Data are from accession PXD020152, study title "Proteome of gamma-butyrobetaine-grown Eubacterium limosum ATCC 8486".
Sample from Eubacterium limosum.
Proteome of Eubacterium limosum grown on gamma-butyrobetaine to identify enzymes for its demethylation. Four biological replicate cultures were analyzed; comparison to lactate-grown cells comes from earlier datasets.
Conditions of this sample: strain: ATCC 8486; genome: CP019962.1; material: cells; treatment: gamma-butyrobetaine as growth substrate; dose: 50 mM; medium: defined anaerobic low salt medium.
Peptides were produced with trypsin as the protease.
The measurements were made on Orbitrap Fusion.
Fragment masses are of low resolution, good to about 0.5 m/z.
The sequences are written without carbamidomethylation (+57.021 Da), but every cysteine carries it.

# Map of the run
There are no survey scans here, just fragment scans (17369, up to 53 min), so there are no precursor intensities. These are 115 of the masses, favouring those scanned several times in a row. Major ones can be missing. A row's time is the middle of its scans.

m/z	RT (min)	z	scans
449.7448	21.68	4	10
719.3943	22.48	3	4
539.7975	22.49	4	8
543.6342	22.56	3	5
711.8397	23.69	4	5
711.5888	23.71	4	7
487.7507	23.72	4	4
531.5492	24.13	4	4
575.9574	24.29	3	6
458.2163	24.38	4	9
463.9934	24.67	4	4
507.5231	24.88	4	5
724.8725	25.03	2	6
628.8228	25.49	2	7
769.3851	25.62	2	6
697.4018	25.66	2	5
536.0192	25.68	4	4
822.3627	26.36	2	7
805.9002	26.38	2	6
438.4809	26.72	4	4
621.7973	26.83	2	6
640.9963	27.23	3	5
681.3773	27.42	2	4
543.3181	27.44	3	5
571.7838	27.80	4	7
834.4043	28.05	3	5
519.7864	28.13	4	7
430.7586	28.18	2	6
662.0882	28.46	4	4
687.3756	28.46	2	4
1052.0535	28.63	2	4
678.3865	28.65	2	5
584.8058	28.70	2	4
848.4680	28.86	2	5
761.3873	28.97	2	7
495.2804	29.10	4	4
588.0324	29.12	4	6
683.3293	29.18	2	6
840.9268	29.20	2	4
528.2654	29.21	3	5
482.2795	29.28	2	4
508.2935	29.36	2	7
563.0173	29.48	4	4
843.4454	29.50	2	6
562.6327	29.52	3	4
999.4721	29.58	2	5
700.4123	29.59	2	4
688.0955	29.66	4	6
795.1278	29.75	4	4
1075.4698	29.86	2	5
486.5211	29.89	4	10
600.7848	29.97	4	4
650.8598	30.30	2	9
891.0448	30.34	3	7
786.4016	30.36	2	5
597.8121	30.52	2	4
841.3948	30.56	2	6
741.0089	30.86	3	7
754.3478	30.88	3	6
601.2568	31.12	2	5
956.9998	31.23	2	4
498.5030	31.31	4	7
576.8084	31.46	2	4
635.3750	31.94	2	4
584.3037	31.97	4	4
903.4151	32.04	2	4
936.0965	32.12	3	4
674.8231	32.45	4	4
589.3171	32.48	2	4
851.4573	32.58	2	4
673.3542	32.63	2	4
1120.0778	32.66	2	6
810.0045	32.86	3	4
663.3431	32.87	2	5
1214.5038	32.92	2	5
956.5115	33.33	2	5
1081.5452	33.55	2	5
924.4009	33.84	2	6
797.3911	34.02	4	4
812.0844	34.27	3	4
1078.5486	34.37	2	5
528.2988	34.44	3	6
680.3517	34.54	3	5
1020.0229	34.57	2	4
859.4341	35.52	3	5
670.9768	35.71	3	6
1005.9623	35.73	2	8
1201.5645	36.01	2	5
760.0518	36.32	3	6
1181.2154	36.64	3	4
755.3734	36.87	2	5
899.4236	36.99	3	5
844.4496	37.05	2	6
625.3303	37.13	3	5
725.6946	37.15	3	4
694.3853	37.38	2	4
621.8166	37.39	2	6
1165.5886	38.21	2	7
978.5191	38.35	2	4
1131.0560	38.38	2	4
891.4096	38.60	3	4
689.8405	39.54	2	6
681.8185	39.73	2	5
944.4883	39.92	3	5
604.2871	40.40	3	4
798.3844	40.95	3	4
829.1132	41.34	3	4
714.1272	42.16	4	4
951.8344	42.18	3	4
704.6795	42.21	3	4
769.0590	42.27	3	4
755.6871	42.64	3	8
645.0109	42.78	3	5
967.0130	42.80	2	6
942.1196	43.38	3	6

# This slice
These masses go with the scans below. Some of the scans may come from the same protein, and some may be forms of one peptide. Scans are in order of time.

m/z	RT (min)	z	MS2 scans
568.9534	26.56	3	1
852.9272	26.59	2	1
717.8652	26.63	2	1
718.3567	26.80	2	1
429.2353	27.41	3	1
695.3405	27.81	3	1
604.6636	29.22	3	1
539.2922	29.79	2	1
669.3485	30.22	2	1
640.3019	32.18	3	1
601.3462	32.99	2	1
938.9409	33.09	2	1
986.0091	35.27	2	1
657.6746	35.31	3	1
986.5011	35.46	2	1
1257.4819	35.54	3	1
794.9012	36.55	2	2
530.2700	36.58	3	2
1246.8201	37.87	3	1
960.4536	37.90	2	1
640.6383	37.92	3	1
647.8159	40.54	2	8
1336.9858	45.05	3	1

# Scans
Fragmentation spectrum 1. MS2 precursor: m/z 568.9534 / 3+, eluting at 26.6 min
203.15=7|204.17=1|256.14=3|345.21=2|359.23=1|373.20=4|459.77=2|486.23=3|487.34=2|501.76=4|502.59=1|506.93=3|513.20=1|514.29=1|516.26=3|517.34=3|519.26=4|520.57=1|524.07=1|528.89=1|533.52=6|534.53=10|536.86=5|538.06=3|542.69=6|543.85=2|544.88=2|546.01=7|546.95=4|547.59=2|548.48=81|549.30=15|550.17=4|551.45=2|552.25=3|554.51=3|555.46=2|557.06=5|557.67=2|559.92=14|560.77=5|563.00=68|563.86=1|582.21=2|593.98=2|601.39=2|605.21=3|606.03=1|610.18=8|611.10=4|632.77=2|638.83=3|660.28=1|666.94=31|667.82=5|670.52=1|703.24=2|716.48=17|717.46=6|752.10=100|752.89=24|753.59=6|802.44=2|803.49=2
Assignments: b2 at 203.15; b3-18 at 256.14; b4 at 373.20; b5 at 486.23; y9^2 at 517.34; y5 at 519.26; precursor-18^3 at 563.00; y12^2 at 666.94; y13^2 at 716.48; y14^2 at 752.10
Peptide call: TTAVLEGDHYVLN(deam)GSK (confidence 95%)

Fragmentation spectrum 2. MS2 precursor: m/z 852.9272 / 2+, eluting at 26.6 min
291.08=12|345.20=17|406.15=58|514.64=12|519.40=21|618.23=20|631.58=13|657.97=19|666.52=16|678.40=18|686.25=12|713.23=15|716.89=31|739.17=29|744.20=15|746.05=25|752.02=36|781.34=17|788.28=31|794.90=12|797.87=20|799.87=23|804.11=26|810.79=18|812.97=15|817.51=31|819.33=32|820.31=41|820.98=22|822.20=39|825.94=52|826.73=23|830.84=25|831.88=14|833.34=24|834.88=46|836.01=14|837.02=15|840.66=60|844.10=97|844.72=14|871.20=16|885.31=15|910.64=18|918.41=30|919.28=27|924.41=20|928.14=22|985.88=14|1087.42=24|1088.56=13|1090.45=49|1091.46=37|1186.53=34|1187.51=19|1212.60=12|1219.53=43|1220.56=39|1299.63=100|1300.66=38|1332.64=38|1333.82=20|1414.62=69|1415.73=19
Assignments: y3 at 291.08; a4 at 345.20; y4 at 406.15; y6 at 618.23; y12-18^2 at 657.97; y14^2 at 752.02; y7 at 781.34; precursor-18^2 at 844.10; y8 at 918.41; b9 at 924.41; b10 at 1087.42; b10 13C at 1088.56; y10 at 1090.45; y10 13C at 1091.46; b11 at 1186.53; b11 13C at 1187.51; y11 at 1219.53; y11 13C at 1220.56; b12 at 1299.63; b12 13C at 1300.66; y12 at 1332.64; y12 13C at 1333.82; b13 at 1414.62; b13 13C at 1415.73
Peptide call: TTAVLEGDHYVLN(deam)GSK (confidence 98%)

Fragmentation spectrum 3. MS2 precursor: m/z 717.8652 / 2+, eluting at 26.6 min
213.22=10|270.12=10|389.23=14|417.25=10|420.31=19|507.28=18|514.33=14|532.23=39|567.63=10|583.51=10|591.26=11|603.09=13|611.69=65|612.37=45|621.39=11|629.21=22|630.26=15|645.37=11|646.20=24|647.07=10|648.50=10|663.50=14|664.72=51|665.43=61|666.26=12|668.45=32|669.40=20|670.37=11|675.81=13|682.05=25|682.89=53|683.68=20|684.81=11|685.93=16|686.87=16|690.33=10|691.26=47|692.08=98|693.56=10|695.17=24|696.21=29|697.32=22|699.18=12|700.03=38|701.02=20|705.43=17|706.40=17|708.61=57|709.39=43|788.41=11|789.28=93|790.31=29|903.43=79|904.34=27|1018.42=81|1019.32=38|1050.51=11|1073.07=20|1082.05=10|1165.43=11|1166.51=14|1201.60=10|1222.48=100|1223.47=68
Assignments: b2 at 213.22; b3 at 270.12; a4 at 389.23; b4 at 417.25; y4 at 420.31; y5 at 507.28; b5 at 532.23; y12^2 at 611.69; y6 at 621.39; b6-17 at 629.21; b6 at 646.20; b6 13C at 647.07; y13^2 at 668.45; y7 at 692.08; precursor-18^2 at 708.61; y8 at 789.28; y8 13C at 790.31; y9 at 903.43; y9 13C at 904.34; y10 at 1018.42; y10 13C at 1019.32; y11 at 1165.43; b12 at 1201.60; y12 at 1222.48; y12 13C at 1223.47
Peptide call: VIGFDNPANSSVSK (confidence 99%)

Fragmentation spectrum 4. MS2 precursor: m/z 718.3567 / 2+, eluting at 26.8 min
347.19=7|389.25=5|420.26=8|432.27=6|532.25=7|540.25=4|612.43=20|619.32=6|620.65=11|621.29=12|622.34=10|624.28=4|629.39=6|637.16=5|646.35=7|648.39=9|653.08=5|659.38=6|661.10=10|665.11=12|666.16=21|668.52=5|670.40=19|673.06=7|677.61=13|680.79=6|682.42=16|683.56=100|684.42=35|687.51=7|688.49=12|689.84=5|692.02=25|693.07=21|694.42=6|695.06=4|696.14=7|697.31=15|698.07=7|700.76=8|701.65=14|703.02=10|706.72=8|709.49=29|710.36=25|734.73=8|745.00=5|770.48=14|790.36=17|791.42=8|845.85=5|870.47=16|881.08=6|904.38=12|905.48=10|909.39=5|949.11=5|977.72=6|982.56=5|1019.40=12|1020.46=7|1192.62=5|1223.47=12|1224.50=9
Relative to scan 3, the neutral mass is about 0.98 Da heavier. Recurring here: scan 3's b5, b6 and y4.
Assignments: y7^2 at 347.19; a4 at 389.25; y4 at 420.26; b5 at 532.25; y12^2 at 612.43; b6-17 at 629.39; b6 at 646.35; precursor-18^2 at 709.49; y8 at 790.36; y8 13C at 791.42; y9 at 904.38; y10 at 1019.40; y10 13C at 1020.46; y12 at 1223.47; y12 13C at 1224.50
Peptide call: VIGFDNPAN(deam)SSVSK (confidence 90%)

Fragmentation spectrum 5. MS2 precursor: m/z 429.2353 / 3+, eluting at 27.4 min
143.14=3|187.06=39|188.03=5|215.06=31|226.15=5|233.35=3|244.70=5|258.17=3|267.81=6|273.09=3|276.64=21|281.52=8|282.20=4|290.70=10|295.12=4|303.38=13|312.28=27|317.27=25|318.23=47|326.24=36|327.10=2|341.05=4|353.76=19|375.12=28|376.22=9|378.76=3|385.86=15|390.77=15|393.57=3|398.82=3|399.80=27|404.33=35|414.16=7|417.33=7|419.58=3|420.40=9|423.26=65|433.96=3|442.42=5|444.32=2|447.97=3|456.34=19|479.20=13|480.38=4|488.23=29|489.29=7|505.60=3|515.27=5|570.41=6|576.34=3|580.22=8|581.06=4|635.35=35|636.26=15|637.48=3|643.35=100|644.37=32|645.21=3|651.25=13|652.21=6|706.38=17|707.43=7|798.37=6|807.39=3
Assignments: y2-18 at 258.17; b6-18^2 at 281.52; b6^2 at 290.70; b7-18^2 at 317.27; y5^2 at 318.23; b7^2 at 326.24; y6^2 at 353.76; y3 at 375.12; y3 13C at 376.22; b8-18^2 at 390.77; b8^2 at 399.80; y7^2 at 404.33; precursor-18^3 at 423.26; b9^2 at 456.34; b5 at 479.20; b5 13C at 480.38; y4 at 488.23; b11^2 at 570.41; b6 at 580.22; y5 at 635.35; y5 13C at 636.26; b7 at 651.25; b7 13C at 652.21; y6 at 706.38; y6 13C at 707.43; b8 at 798.37; y7 at 807.39
Peptide call: GNHGITAFIVEK (confidence 99%)

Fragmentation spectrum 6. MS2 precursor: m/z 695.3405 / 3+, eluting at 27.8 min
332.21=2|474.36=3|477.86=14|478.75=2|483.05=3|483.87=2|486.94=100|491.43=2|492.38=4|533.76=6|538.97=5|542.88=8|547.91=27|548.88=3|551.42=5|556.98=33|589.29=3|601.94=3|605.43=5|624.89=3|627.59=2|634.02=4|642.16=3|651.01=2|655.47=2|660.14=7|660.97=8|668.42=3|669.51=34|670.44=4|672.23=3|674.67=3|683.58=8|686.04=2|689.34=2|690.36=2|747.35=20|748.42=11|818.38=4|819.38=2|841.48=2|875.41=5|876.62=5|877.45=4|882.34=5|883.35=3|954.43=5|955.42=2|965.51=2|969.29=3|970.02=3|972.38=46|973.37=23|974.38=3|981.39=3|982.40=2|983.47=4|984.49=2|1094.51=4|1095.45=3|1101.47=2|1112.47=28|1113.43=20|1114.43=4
Assignments: y11-18^2 at 477.86; y11^2 at 486.94; b11-18^2 at 547.91; b11^2 at 556.98; y6 at 589.29; b12^2 at 605.43; b14^2 at 669.51; y7-18 at 672.23; y7 at 690.36; y8 at 747.35; y9 at 818.38; y9 13C at 819.38; b18^2 at 841.48; y10 at 875.41; b9 at 882.34; b9 13C at 883.35; y11-18 at 954.43; y11-18 13C at 955.42; b10-18 at 965.51; y11 at 972.38; y11 13C at 973.37; b10 at 983.47; b10 13C at 984.49; b11-18 at 1094.51; b11-18 13C at 1095.45; y12 at 1101.47; b11 at 1112.47; b11 13C at 1113.43
Peptide call: GEHLGAFGLTEPGAGTDAAGQK (confidence 99%)

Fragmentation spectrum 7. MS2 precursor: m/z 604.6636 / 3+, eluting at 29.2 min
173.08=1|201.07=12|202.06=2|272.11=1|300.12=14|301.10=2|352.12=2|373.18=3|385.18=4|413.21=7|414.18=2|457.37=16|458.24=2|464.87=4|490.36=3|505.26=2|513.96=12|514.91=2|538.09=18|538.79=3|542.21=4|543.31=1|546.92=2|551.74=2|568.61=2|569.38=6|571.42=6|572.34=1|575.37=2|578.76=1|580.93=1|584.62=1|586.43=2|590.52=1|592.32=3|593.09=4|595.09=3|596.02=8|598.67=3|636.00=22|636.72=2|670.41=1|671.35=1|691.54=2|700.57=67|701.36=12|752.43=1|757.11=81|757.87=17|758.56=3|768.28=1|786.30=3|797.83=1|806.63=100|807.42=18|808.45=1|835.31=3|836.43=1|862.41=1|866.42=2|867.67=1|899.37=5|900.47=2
Assignments: b2 at 201.07; b3 at 300.12; a4 at 385.18; b4 at 413.21; b4 13C at 414.18; y8^2 at 457.37; y9^2 at 513.96; y14^3 at 538.09; b5 at 542.21; b5 13C at 543.31; y10^2 at 571.42; precursor-18^3 at 598.67; y11^2 at 636.00; y12^2 at 700.57; y13^2 at 757.11; b7 at 786.30; y14^2 at 806.63; b8 at 899.37; b8 13C at 900.47
Peptide call: AEVIEEDIPIKESALR (confidence 99%)

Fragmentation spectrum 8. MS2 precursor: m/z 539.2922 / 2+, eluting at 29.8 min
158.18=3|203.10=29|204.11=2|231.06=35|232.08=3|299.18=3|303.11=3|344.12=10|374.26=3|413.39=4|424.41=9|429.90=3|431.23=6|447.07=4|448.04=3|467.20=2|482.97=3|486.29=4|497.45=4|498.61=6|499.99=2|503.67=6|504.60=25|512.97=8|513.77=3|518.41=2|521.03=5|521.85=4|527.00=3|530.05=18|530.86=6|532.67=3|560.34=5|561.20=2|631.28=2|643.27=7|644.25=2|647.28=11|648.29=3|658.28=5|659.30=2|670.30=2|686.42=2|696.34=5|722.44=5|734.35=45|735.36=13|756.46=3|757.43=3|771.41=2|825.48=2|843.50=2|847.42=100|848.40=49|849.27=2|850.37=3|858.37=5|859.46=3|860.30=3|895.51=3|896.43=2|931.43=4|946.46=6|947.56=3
Assignments: a2 at 203.10; b2 at 231.06; y3 at 303.11; b3 at 344.12; y4 at 374.26; y8^2 at 424.41; b4 at 431.23; precursor-18^2 at 530.05; y5 at 560.34; y5 13C at 561.20; y6 at 647.28; y6 13C at 648.29; y7 at 734.35; y7 13C at 735.36; y8 at 847.42; y8 13C at 848.40; b9 at 931.43; y9 at 946.46; y9 13C at 947.56
Peptide call: MVISSWAGVK (confidence 99%)

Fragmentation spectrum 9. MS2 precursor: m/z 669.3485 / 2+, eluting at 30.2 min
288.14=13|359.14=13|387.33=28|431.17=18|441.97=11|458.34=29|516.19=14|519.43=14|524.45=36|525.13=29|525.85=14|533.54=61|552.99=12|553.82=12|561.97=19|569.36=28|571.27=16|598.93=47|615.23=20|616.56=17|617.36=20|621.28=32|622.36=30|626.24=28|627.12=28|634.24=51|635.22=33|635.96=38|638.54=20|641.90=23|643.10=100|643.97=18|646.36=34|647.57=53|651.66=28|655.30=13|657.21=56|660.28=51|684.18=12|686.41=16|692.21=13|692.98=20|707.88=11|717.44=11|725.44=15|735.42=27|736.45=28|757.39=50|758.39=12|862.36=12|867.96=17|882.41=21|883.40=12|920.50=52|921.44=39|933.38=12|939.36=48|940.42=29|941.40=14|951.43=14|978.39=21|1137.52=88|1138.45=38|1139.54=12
Assignments: y2 at 288.14; y3 at 387.33; y4 at 458.34; y10^2 at 569.36; y5 at 571.27; b6-18 at 634.24; precursor-18^2 at 660.28; y6 at 686.41; y7 at 757.39; y7 13C at 758.39; b8-18 at 862.36; y8 at 920.50; y8 13C at 921.44; b9-18 at 933.38; b9 at 951.43; y10 at 1137.52; y10 13C at 1138.45
Peptide call: TVGCYADIAVIR (confidence 99%)

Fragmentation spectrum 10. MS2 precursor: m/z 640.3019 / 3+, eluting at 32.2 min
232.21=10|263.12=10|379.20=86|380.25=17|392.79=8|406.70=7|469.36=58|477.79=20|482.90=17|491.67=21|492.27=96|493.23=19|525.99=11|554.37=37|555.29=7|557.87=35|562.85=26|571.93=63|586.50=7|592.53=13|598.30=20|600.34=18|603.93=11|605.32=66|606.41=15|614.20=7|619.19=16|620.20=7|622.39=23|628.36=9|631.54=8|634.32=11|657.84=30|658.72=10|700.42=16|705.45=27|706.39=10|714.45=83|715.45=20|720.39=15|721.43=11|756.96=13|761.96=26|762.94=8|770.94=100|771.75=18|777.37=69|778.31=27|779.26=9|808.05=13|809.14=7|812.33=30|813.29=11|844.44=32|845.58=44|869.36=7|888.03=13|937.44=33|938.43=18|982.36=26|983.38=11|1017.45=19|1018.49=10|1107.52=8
Assignments: y2 at 232.21; y3 at 379.20; y3 13C at 380.25; b8^2 at 406.70; y8^2 at 469.36; b10-18^2 at 482.90; b10^2 at 491.67; y4 at 492.27; y4 13C at 493.23; y9^2 at 525.99; y10^2 at 554.37; b11-18^2 at 562.85; b11^2 at 571.93; y16^3 at 592.53; b12^2 at 600.34; y11^2 at 603.93; y5 at 605.32; y5 13C at 606.41; b6 at 614.20; precursor-18^3 at 634.32; b13^2 at 657.84; b14-18^2 at 705.45; b14^2 at 714.45; y6 at 720.39; b15-18^2 at 761.96; b15^2 at 770.94; y7 at 777.37; y7 13C at 778.31; y15^2 at 808.05; b8 at 812.33; b8 13C at 813.29; b16^2 at 844.44; b9 at 869.36; y16^2 at 888.03; y8 at 937.44; y8 13C at 938.43; b10 at 982.36; b10 13C at 983.38; y10 at 1107.52
Peptide call: GSCDGHVVGLCGDLLFGR (confidence 99%)

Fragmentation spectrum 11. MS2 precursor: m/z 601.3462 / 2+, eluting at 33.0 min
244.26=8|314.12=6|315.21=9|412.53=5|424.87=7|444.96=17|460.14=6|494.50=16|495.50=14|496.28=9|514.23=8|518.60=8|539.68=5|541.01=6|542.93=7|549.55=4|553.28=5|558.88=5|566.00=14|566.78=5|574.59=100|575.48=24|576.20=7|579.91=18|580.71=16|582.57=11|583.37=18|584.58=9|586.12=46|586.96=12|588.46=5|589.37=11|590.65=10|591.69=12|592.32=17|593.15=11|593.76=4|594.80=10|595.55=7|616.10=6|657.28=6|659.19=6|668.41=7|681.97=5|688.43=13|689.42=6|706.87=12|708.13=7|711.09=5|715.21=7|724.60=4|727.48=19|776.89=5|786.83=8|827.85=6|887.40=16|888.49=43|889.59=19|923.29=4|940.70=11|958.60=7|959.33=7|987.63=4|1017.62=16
Assignments: y2 at 244.26; y3 at 315.21; b5 at 514.23; precursor-18^2 at 592.32; y6 at 688.43; y6 13C at 689.42; b8 at 887.40; b9 at 958.60; y9 at 1017.62
Peptide call: IADN(deam)VFILAPK (confidence 50%)

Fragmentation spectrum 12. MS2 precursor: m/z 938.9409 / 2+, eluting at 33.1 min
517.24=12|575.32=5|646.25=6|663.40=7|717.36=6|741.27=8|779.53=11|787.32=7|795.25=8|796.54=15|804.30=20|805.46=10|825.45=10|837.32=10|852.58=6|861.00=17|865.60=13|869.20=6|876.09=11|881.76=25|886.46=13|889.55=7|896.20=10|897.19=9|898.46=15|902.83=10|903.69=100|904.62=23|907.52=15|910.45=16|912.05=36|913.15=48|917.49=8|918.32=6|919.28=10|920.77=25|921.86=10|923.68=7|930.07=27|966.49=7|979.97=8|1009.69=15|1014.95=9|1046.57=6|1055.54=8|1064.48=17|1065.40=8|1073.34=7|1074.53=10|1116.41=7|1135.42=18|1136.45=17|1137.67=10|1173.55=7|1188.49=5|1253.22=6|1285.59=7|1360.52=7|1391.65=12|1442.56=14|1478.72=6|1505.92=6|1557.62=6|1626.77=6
Assignments: -
Peptide call: no peptide assigned

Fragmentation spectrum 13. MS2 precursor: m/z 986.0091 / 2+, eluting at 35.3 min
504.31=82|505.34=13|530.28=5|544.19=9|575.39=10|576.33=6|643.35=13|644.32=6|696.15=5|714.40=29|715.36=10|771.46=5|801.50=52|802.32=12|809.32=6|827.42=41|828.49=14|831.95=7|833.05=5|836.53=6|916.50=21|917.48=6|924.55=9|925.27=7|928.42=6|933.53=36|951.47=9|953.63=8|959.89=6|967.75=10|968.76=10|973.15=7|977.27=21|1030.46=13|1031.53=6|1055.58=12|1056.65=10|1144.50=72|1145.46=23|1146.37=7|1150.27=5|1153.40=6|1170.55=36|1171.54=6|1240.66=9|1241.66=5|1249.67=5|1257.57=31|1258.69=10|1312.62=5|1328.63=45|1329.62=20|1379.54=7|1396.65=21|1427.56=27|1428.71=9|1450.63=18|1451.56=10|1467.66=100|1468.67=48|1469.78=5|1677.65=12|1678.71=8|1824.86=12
Assignments: y4 at 504.31; y4 13C at 505.34; b5 at 544.19; y5 at 575.39; b6 at 643.35; b6 13C at 644.32; b7 or y13^2 at 714.40; y7 at 801.50; y7 13C at 802.32; b8-18 at 809.32; b8 at 827.42; b8 13C at 828.49; y8 at 916.50; y8 13C at 917.48; y17^2 at 928.42; precursor-18^2 at 977.27; y9 at 1030.46; y9 13C at 1031.53; b10 at 1055.58; b10 13C at 1056.65; y10 at 1144.50; y10 13C at 1145.46; b11-17 at 1153.40; b11 at 1170.55; b11 13C at 1171.54; y11-17 at 1240.66; y11-17 13C at 1241.66; b12-18 at 1249.67; y11 at 1257.57; y11 13C at 1258.69; y12 at 1328.63; y12 13C at 1329.62; b13-17 at 1379.54; b13 at 1396.65; b14-17 at 1450.63; b14-17 13C at 1451.56; b14 at 1467.66; b14 13C at 1468.67; b17 at 1824.86
Peptide call: DSDIIVAINNDPEAPIFK (confidence 99%)

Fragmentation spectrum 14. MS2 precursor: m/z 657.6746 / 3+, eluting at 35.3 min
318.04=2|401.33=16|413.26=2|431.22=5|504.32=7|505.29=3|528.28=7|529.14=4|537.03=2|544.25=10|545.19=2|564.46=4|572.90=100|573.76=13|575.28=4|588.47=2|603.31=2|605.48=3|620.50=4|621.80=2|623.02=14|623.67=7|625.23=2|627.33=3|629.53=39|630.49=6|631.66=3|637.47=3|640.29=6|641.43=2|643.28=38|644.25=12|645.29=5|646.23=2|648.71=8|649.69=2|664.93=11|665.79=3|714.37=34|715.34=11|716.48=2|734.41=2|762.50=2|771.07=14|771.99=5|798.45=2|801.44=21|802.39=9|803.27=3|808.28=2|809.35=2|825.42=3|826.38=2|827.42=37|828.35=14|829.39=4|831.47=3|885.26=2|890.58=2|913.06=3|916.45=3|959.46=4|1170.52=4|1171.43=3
Same neutral mass as scan 13, in a different charge state and at about the same time. Recurring here: scan 13's b5, b6, b11, y4, y5, y7 and y8.
Assignments: b3 at 318.04; y7^2 at 401.33; b4 at 431.22; y4 at 504.32; y4 13C at 505.29; b10^2 at 528.28; b5 at 544.25; b5 13C at 545.19; y10^2 at 572.90; y5 at 575.28; y11^2 at 629.53; b6 at 643.28; b6 13C at 644.25; y12^2 at 664.93; b7 or y13^2 at 714.37; y14^2 at 771.07; y7 at 801.44; y7 13C at 802.39; b8-18 at 809.35; b8 or y15^2 at 827.42; b17^2 at 913.06; y8 at 916.45; b11 at 1170.52; b11 13C at 1171.43
Peptide call: DSDIIVAINNDPEAPIFK (confidence 99%)

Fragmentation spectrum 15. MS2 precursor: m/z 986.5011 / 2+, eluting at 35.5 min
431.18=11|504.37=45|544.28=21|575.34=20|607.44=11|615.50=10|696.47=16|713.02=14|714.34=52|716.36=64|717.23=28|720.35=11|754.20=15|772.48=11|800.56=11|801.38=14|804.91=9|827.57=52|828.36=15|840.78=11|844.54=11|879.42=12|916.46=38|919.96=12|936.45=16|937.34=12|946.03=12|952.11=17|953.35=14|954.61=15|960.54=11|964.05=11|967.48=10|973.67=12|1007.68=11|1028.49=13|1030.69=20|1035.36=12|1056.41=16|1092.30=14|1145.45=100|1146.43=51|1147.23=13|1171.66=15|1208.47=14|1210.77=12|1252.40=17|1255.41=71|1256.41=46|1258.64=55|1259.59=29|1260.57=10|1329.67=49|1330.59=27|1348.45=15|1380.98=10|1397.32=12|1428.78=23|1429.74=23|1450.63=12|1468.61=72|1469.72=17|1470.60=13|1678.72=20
Compared with scan 13, the neutral mass is about 0.98 Da heavier. Recurring here: that scan's b5, b8, y4, y5, y7, y8 and y9.
Assignments: b4 at 431.18; y4 at 504.37; b5 at 544.28; y5 at 575.34; b7-18 at 696.47; b7 at 714.34; y7 at 801.38; b8 at 827.57; y8 at 916.46; y9 at 1030.69; b10 at 1056.41; y10 at 1145.45; y10 13C at 1146.43; b11 at 1171.66; y11 at 1258.64; y11 13C at 1259.59; y12 at 1329.67; y12 13C at 1330.59; y13 at 1428.78; y13 13C at 1429.74; b14-18 at 1450.63; b14 at 1468.61; b14 13C at 1469.72; b16 at 1678.72
Peptide call: DSDIIVAIN(deam)NDPEAPIFK (confidence 75%); DSDIIVAINN(deam)DPEAPIFK (confidence 20%)
The doubt is over which residue is modified.

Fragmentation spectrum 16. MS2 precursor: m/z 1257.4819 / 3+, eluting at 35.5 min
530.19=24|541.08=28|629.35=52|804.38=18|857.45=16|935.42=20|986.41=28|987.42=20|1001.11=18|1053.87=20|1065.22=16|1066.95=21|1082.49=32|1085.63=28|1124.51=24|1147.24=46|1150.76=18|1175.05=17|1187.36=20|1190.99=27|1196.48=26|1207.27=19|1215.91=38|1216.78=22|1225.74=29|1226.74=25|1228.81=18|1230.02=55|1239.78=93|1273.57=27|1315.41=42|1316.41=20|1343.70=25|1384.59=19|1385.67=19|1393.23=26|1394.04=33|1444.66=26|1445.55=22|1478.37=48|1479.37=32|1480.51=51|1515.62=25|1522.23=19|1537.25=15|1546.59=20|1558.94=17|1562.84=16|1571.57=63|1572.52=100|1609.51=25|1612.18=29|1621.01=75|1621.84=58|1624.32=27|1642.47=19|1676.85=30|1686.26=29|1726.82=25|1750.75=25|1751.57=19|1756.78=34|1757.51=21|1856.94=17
Assignments: y4 at 530.19; y5 at 629.35; y13^2 at 804.38; y7 at 857.45; y8 at 986.41; y8 13C at 987.42; b16^2 at 1001.11; b17^2 at 1082.49; y9 at 1085.63; y18^2 at 1147.24; b10 at 1187.36; y10-18 at 1196.48; y19^2 at 1228.81; b11 at 1315.41; b11 13C at 1316.41; b21^2 at 1343.70; b22^2 at 1393.23; y12 at 1444.66; y12 13C at 1445.55; b12 at 1478.37; b12 13C at 1479.37; b24^2 at 1522.23; b25-18^2 at 1562.84; b25^2 at 1571.57; b26-18^2 at 1612.18; b26^2 at 1621.01; b27-18^2 at 1676.85; b14 at 1756.78
Peptide call: VFGM(ox)EM(ox)DDDDQYYDDEYYDDEVEEVVEEPR (confidence 90%)

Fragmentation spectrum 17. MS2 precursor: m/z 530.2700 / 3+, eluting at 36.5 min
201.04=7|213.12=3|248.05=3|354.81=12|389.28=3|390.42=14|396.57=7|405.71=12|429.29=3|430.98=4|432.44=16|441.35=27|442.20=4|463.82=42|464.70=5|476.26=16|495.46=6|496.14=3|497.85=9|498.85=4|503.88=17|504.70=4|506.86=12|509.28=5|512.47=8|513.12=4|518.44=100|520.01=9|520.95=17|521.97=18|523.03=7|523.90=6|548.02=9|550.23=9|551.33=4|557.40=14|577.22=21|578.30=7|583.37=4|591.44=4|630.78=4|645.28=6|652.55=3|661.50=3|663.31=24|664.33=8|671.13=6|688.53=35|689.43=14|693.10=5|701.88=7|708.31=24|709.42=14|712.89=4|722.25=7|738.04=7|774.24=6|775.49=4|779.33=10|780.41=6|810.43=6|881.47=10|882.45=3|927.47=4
Assignments: y2 at 248.05; y6^2 at 354.81; y7^2 at 390.42; b7^2 at 405.71; b8-18^2 at 432.44; b8^2 at 441.35; y8^2 at 463.82; y4 at 476.26; b9-18^2 at 497.85; b9^2 at 506.86; b5 at 550.23; b5 13C at 551.33; b10^2 at 557.40; y5 at 577.22; y5 13C at 578.30; b6-18 at 645.28; b6 at 663.31; b6 13C at 664.33; y12^2 at 701.88; y6 at 708.31; y6 13C at 709.42; y7 at 779.33; y7 13C at 780.41; b7 at 810.43; b8 at 881.47; b8 13C at 882.45
Peptide call: ADTYVIFAMTDITK (confidence 99%)

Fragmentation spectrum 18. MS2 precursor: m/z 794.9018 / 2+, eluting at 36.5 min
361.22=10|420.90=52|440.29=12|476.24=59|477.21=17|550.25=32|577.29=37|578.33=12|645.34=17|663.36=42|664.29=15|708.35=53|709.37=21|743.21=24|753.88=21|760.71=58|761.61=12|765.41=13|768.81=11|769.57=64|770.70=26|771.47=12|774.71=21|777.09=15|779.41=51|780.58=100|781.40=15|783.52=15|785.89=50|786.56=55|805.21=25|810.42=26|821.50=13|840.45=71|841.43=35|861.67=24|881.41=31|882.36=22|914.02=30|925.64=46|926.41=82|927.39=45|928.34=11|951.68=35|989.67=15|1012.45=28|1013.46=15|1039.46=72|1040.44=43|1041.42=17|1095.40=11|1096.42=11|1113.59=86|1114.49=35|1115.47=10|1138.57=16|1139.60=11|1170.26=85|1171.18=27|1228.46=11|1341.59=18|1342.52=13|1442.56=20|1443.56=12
The same neutral mass as scan 17, at another charge and at about the same time. Shared peaks include that scan's b5, b6, b7, b8, y4, y5, y6 and y7.
Assignments: y3 at 361.22; y4 at 476.24; y4 13C at 477.21; b5 at 550.25; y5 at 577.29; y5 13C at 578.33; b6-18 at 645.34; b6 at 663.36; b6 13C at 664.29; y6 at 708.35; y6 13C at 709.37; y7 at 779.41; precursor-18^2 at 785.89; b7 at 810.42; b8 at 881.41; b8 13C at 882.36; y8 at 926.41; y8 13C at 927.39; b9 at 1012.45; b9 13C at 1013.46; y9 at 1039.46; y9 13C at 1040.44; b10-18 at 1095.40; b10 at 1113.59; b10 13C at 1114.49; y10 at 1138.57; y10 13C at 1139.60; b11 at 1228.46; b12 at 1341.59; b12 13C at 1342.52; b13 at 1442.56; b13 13C at 1443.56
Peptide call: ADTYVIFAMTDITK (confidence 99%)

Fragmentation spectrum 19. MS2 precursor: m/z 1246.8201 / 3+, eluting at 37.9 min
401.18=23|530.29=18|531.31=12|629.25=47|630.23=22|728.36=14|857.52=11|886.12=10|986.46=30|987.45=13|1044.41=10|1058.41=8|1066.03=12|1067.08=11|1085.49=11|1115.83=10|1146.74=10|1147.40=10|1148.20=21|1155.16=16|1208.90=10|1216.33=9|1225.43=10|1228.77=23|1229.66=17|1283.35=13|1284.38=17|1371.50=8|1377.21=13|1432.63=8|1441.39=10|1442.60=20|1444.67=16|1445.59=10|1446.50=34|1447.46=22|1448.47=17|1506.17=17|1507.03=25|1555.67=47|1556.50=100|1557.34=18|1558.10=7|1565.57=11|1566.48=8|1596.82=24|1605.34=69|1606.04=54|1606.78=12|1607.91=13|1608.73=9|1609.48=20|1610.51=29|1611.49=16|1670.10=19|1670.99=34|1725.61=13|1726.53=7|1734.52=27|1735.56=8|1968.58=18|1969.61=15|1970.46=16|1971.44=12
Relative to scan 16, the neutral mass is about 31.99 Da lighter. The peaks in common include scan 16's y4, y5, y7, y8, y9, y12 and y19^2. Shifted by that mass, divided by the ion's charge: scan 16's b11 to 1283.35, b12 to 1446.50, b22^2 to 1377.21, b24^2 to 1506.17, b25^2 to 1555.67.
Assignments: y3 at 401.18; y4 at 530.29; y5 at 629.25; y5 13C at 630.23; y6 at 728.36; y7 at 857.52; y14^2 at 886.12; y8 at 986.46; y8 13C at 987.45; y9 at 1085.49; y18^2 at 1146.74; b18^2 at 1148.20; y19^2 at 1228.77; b11 at 1283.35; b22^2 at 1377.21; b23-18^2 at 1432.63; b23^2 at 1441.39; y12 at 1444.67; y12 13C at 1445.59; b12 at 1446.50; b12 13C at 1447.46; b24^2 at 1506.17; b25^2 at 1555.67; b26^2 at 1605.34; b13 at 1609.48; b27^2 at 1670.10; b28^2 at 1734.52; b16 at 1968.58; b16 13C at 1969.61
Peptide call: VFGMEMDDDDQYYDDEYYDDEVEEVVEEPR (confidence 90%)

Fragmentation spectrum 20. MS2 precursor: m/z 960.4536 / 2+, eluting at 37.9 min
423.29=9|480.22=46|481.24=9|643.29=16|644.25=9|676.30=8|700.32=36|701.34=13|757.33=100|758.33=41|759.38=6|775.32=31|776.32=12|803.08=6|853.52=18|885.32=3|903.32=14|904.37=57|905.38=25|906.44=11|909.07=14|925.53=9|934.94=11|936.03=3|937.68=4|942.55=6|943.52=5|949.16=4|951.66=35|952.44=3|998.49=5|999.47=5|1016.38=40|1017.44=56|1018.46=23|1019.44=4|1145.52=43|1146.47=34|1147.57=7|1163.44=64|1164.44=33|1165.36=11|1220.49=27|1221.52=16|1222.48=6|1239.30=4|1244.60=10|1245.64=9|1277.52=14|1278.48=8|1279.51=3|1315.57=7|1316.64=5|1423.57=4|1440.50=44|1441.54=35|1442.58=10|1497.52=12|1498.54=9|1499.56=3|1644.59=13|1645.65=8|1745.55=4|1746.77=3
Assignments: y3 at 423.29; y4 at 480.22; y4 13C at 481.24; y5 at 643.29; y5 13C at 644.25; b6 at 676.30; y6 at 700.32; y6 13C at 701.34; y7 at 757.33; y7 13C at 758.33; b7 at 775.32; b7 13C at 776.32; y14^2 at 803.08; y15^2 at 853.52; b8-18 at 885.32; b8 at 903.32; y8 at 904.37; y8 13C at 905.38; precursor-18^2 at 951.66; b9-18 at 998.49; b9 at 1016.38; y9 at 1017.44; y9 13C at 1018.46; y10 at 1145.52; y10 13C at 1146.47; b10 at 1163.44; b10 13C at 1164.44; b11 at 1220.49; b11 13C at 1221.52; y11 at 1244.60; y11 13C at 1245.64; b12 at 1277.52; b12 13C at 1278.48; y12 at 1315.57; y12 13C at 1316.64; b13-17 at 1423.57; b13 at 1440.50; b13 13C at 1441.54; b14 at 1497.52; b14 13C at 1498.54; b15 at 1644.59; b15 13C at 1645.65
Peptide call: DVTCEAVQLFGGYGFTR (confidence 99%)

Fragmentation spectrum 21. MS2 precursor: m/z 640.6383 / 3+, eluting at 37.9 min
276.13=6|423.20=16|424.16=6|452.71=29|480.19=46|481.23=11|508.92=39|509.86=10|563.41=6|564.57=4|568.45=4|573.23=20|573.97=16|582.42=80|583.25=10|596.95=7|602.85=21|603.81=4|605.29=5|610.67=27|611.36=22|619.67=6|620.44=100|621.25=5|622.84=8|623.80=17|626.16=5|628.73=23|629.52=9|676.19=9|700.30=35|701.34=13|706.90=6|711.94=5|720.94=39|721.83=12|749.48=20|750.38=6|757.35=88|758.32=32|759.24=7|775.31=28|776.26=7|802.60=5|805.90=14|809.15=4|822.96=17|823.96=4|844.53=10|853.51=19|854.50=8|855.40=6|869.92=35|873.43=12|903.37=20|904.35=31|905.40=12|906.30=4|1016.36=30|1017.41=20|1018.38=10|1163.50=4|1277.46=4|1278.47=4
Same neutral mass as scan 20, at another charge and at about the same time. The peaks in common include that scan's b10, b12, y3, y4, y6, y7, y8 and y15^2.
Assignments: y2 at 276.13; y3 at 423.20; y3 13C at 424.16; y8^2 at 452.71; y4 at 480.19; y4 13C at 481.23; b9^2 at 508.92; y10^2 or b10-18^2 at 573.23; b10^2 at 582.42; b5 at 605.29; b11^2 at 610.67; y11^2 at 622.84; y5-17 at 626.16; b6 at 676.19; y6 at 700.30; y6 13C at 701.34; b13-18^2 at 711.94; b13^2 at 720.94; b14^2 at 749.48; y7 at 757.35; y7 13C at 758.32; b7 at 775.31; b7 13C at 776.26; b15^2 at 822.96; y15-18^2 at 844.53; y15^2 at 853.51; b16^2 at 873.43; b8 at 903.37; y8 at 904.35; y8 13C at 905.40; b9 at 1016.36; b10 at 1163.50; b12 at 1277.46; b12 13C at 1278.47
Peptide call: DVTCEAVQLFGGYGFTR (confidence 99%)

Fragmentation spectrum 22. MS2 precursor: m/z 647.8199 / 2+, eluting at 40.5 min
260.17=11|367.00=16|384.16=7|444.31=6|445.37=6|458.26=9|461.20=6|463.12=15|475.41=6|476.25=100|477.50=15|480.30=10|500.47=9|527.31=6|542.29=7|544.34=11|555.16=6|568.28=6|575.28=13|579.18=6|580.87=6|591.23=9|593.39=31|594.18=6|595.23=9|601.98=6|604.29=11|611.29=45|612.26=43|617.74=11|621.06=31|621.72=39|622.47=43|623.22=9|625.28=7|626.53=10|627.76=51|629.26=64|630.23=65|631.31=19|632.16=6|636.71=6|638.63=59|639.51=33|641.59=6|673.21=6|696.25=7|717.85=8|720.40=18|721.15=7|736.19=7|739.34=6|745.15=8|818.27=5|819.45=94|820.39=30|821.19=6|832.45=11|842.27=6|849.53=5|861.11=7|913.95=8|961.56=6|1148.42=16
Assignments: y2 at 260.17; y4-18 at 458.26; b4 at 463.12; y4 at 476.25; y5 at 575.28; precursor-18^2 at 638.63; b6 at 720.40; b7 at 819.45; b7 13C at 820.39; y7 at 832.45; y8 at 961.56
Peptide call: SFVEWAVDTLQ (confidence 99%)

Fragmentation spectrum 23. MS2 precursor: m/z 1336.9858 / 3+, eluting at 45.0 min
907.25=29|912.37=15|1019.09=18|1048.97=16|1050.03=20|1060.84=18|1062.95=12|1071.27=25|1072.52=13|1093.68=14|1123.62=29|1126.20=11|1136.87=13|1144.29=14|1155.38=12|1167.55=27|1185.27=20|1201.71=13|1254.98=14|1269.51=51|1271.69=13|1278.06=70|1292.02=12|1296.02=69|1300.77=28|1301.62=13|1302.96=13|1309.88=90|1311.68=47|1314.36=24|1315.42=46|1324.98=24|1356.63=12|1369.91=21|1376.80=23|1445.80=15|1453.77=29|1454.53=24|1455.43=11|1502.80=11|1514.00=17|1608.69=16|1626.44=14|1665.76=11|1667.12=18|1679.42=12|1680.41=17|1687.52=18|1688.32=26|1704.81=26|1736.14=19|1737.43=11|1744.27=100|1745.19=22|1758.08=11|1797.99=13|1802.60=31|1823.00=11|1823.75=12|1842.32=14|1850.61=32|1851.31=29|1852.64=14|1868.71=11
Assignments: y7 at 912.37; y18^2 at 1019.09; b19^2 at 1071.27; b10 at 1123.62; y9 or b21-18^2 at 1155.38; y10 at 1269.51; b23^2 at 1278.06; b25^2 at 1369.91; y12 at 1453.77; b30^2 at 1687.52; b31^2 at 1744.27; y31^2 at 1758.08; b16 at 1823.75; b33^2 at 1850.61
Peptide call: HLIEPGDFTIEELESIFGLADNIIANQDDYIDVCK selected as M+2 (confidence 85%); HLIEPGDFTIEELESIFGLADN(deam)IIANQDDYIDVCK selected as M+1 (confidence 5%)
The extra dalton could be deamidation or an isotope peak.

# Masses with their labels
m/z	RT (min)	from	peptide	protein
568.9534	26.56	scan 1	TTAVLEGDHYVLN(deam)GSK	Acyl-CoA dehydrogenase (A0A6N2YP58)
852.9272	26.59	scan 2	TTAVLEGDHYVLN(deam)GSK	Acyl-CoA dehydrogenase (A0A6N2YP58)
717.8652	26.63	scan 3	VIGFDNPANSSVSK	pyrB
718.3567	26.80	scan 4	VIGFDNPAN(deam)SSVSK	pyrB
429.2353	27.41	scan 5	GNHGITAFIVEK	Acyl-CoA dehydrogenase (A0A6N2YP58)
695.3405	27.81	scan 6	GEHLGAFGLTEPGAGTDAAGQK	Acyl-CoA dehydrogenase (A0A6N2YP58)
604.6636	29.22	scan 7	AEVIEEDIPIKESALR	Acyl-CoA dehydrogenase (A0A6N2YP58)
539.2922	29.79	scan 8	MVISSWAGVK	Acyl-CoA dehydrogenase (A0A6N2YP58)
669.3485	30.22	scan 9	TVGCYADIAVIR	pyrB
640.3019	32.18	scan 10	GSCDGHVVGLCGDLLFGR	pyrB
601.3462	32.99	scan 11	IADN(deam)VFILAPK (uncertain)	sepF, if the peptide is right
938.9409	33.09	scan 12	unlabelled	-
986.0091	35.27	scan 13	DSDIIVAINNDPEAPIFK	Acyl-CoA dehydrogenase (A0A6N2YP58)
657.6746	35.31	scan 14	DSDIIVAINNDPEAPIFK	Acyl-CoA dehydrogenase (A0A6N2YP58)
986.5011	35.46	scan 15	DSDIIVAIN(deam)NDPEAPIFK (site uncertain)	Acyl-CoA dehydrogenase (A0A6N2YP58)
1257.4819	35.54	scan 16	VFGM(ox)EM(ox)DDDDQYYDDEYYDDEVEEVVEEPR	sepF
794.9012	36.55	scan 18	ADTYVIFAMTDITK	Acyl-CoA dehydrogenase (A0A6N2YP58)
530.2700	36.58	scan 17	ADTYVIFAMTDITK	Acyl-CoA dehydrogenase (A0A6N2YP58)
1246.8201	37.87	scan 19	VFGMEMDDDDQYYDDEYYDDEVEEVVEEPR	sepF
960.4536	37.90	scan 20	DVTCEAVQLFGGYGFTR	Acyl-CoA dehydrogenase (A0A6N2YP58)
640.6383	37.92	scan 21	DVTCEAVQLFGGYGFTR	Acyl-CoA dehydrogenase (A0A6N2YP58)
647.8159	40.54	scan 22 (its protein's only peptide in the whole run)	SFVEWAVDTLQ	B12-binding domain-containing protein (A0AAC9QS60) (rests on one peptide)
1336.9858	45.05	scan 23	HLIEPGDFTIEELESIFGLADNIIANQDDYIDVCK selected as M+2	pyrB

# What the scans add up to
- Scans 1, 2, 5, 6, 7, 8, 13, 14, 15, 17, 18, 20 and 21: 8 peptides of Acyl-CoA dehydrogenase (acdA_1, A0A6N2YP58). These scans cover residues 174-189, 286-303, 516-553, 562-587, 728-744 and 770-779 of its 779 residues.
- Scans 3, 4, 9, 10 and 23: 4 peptides of Aspartate carbamoyltransferase (pyrB, A0AAC9W2I9). These scans cover residues 6-40, 70-83, 93-104 and 149-166 of its 308 residues.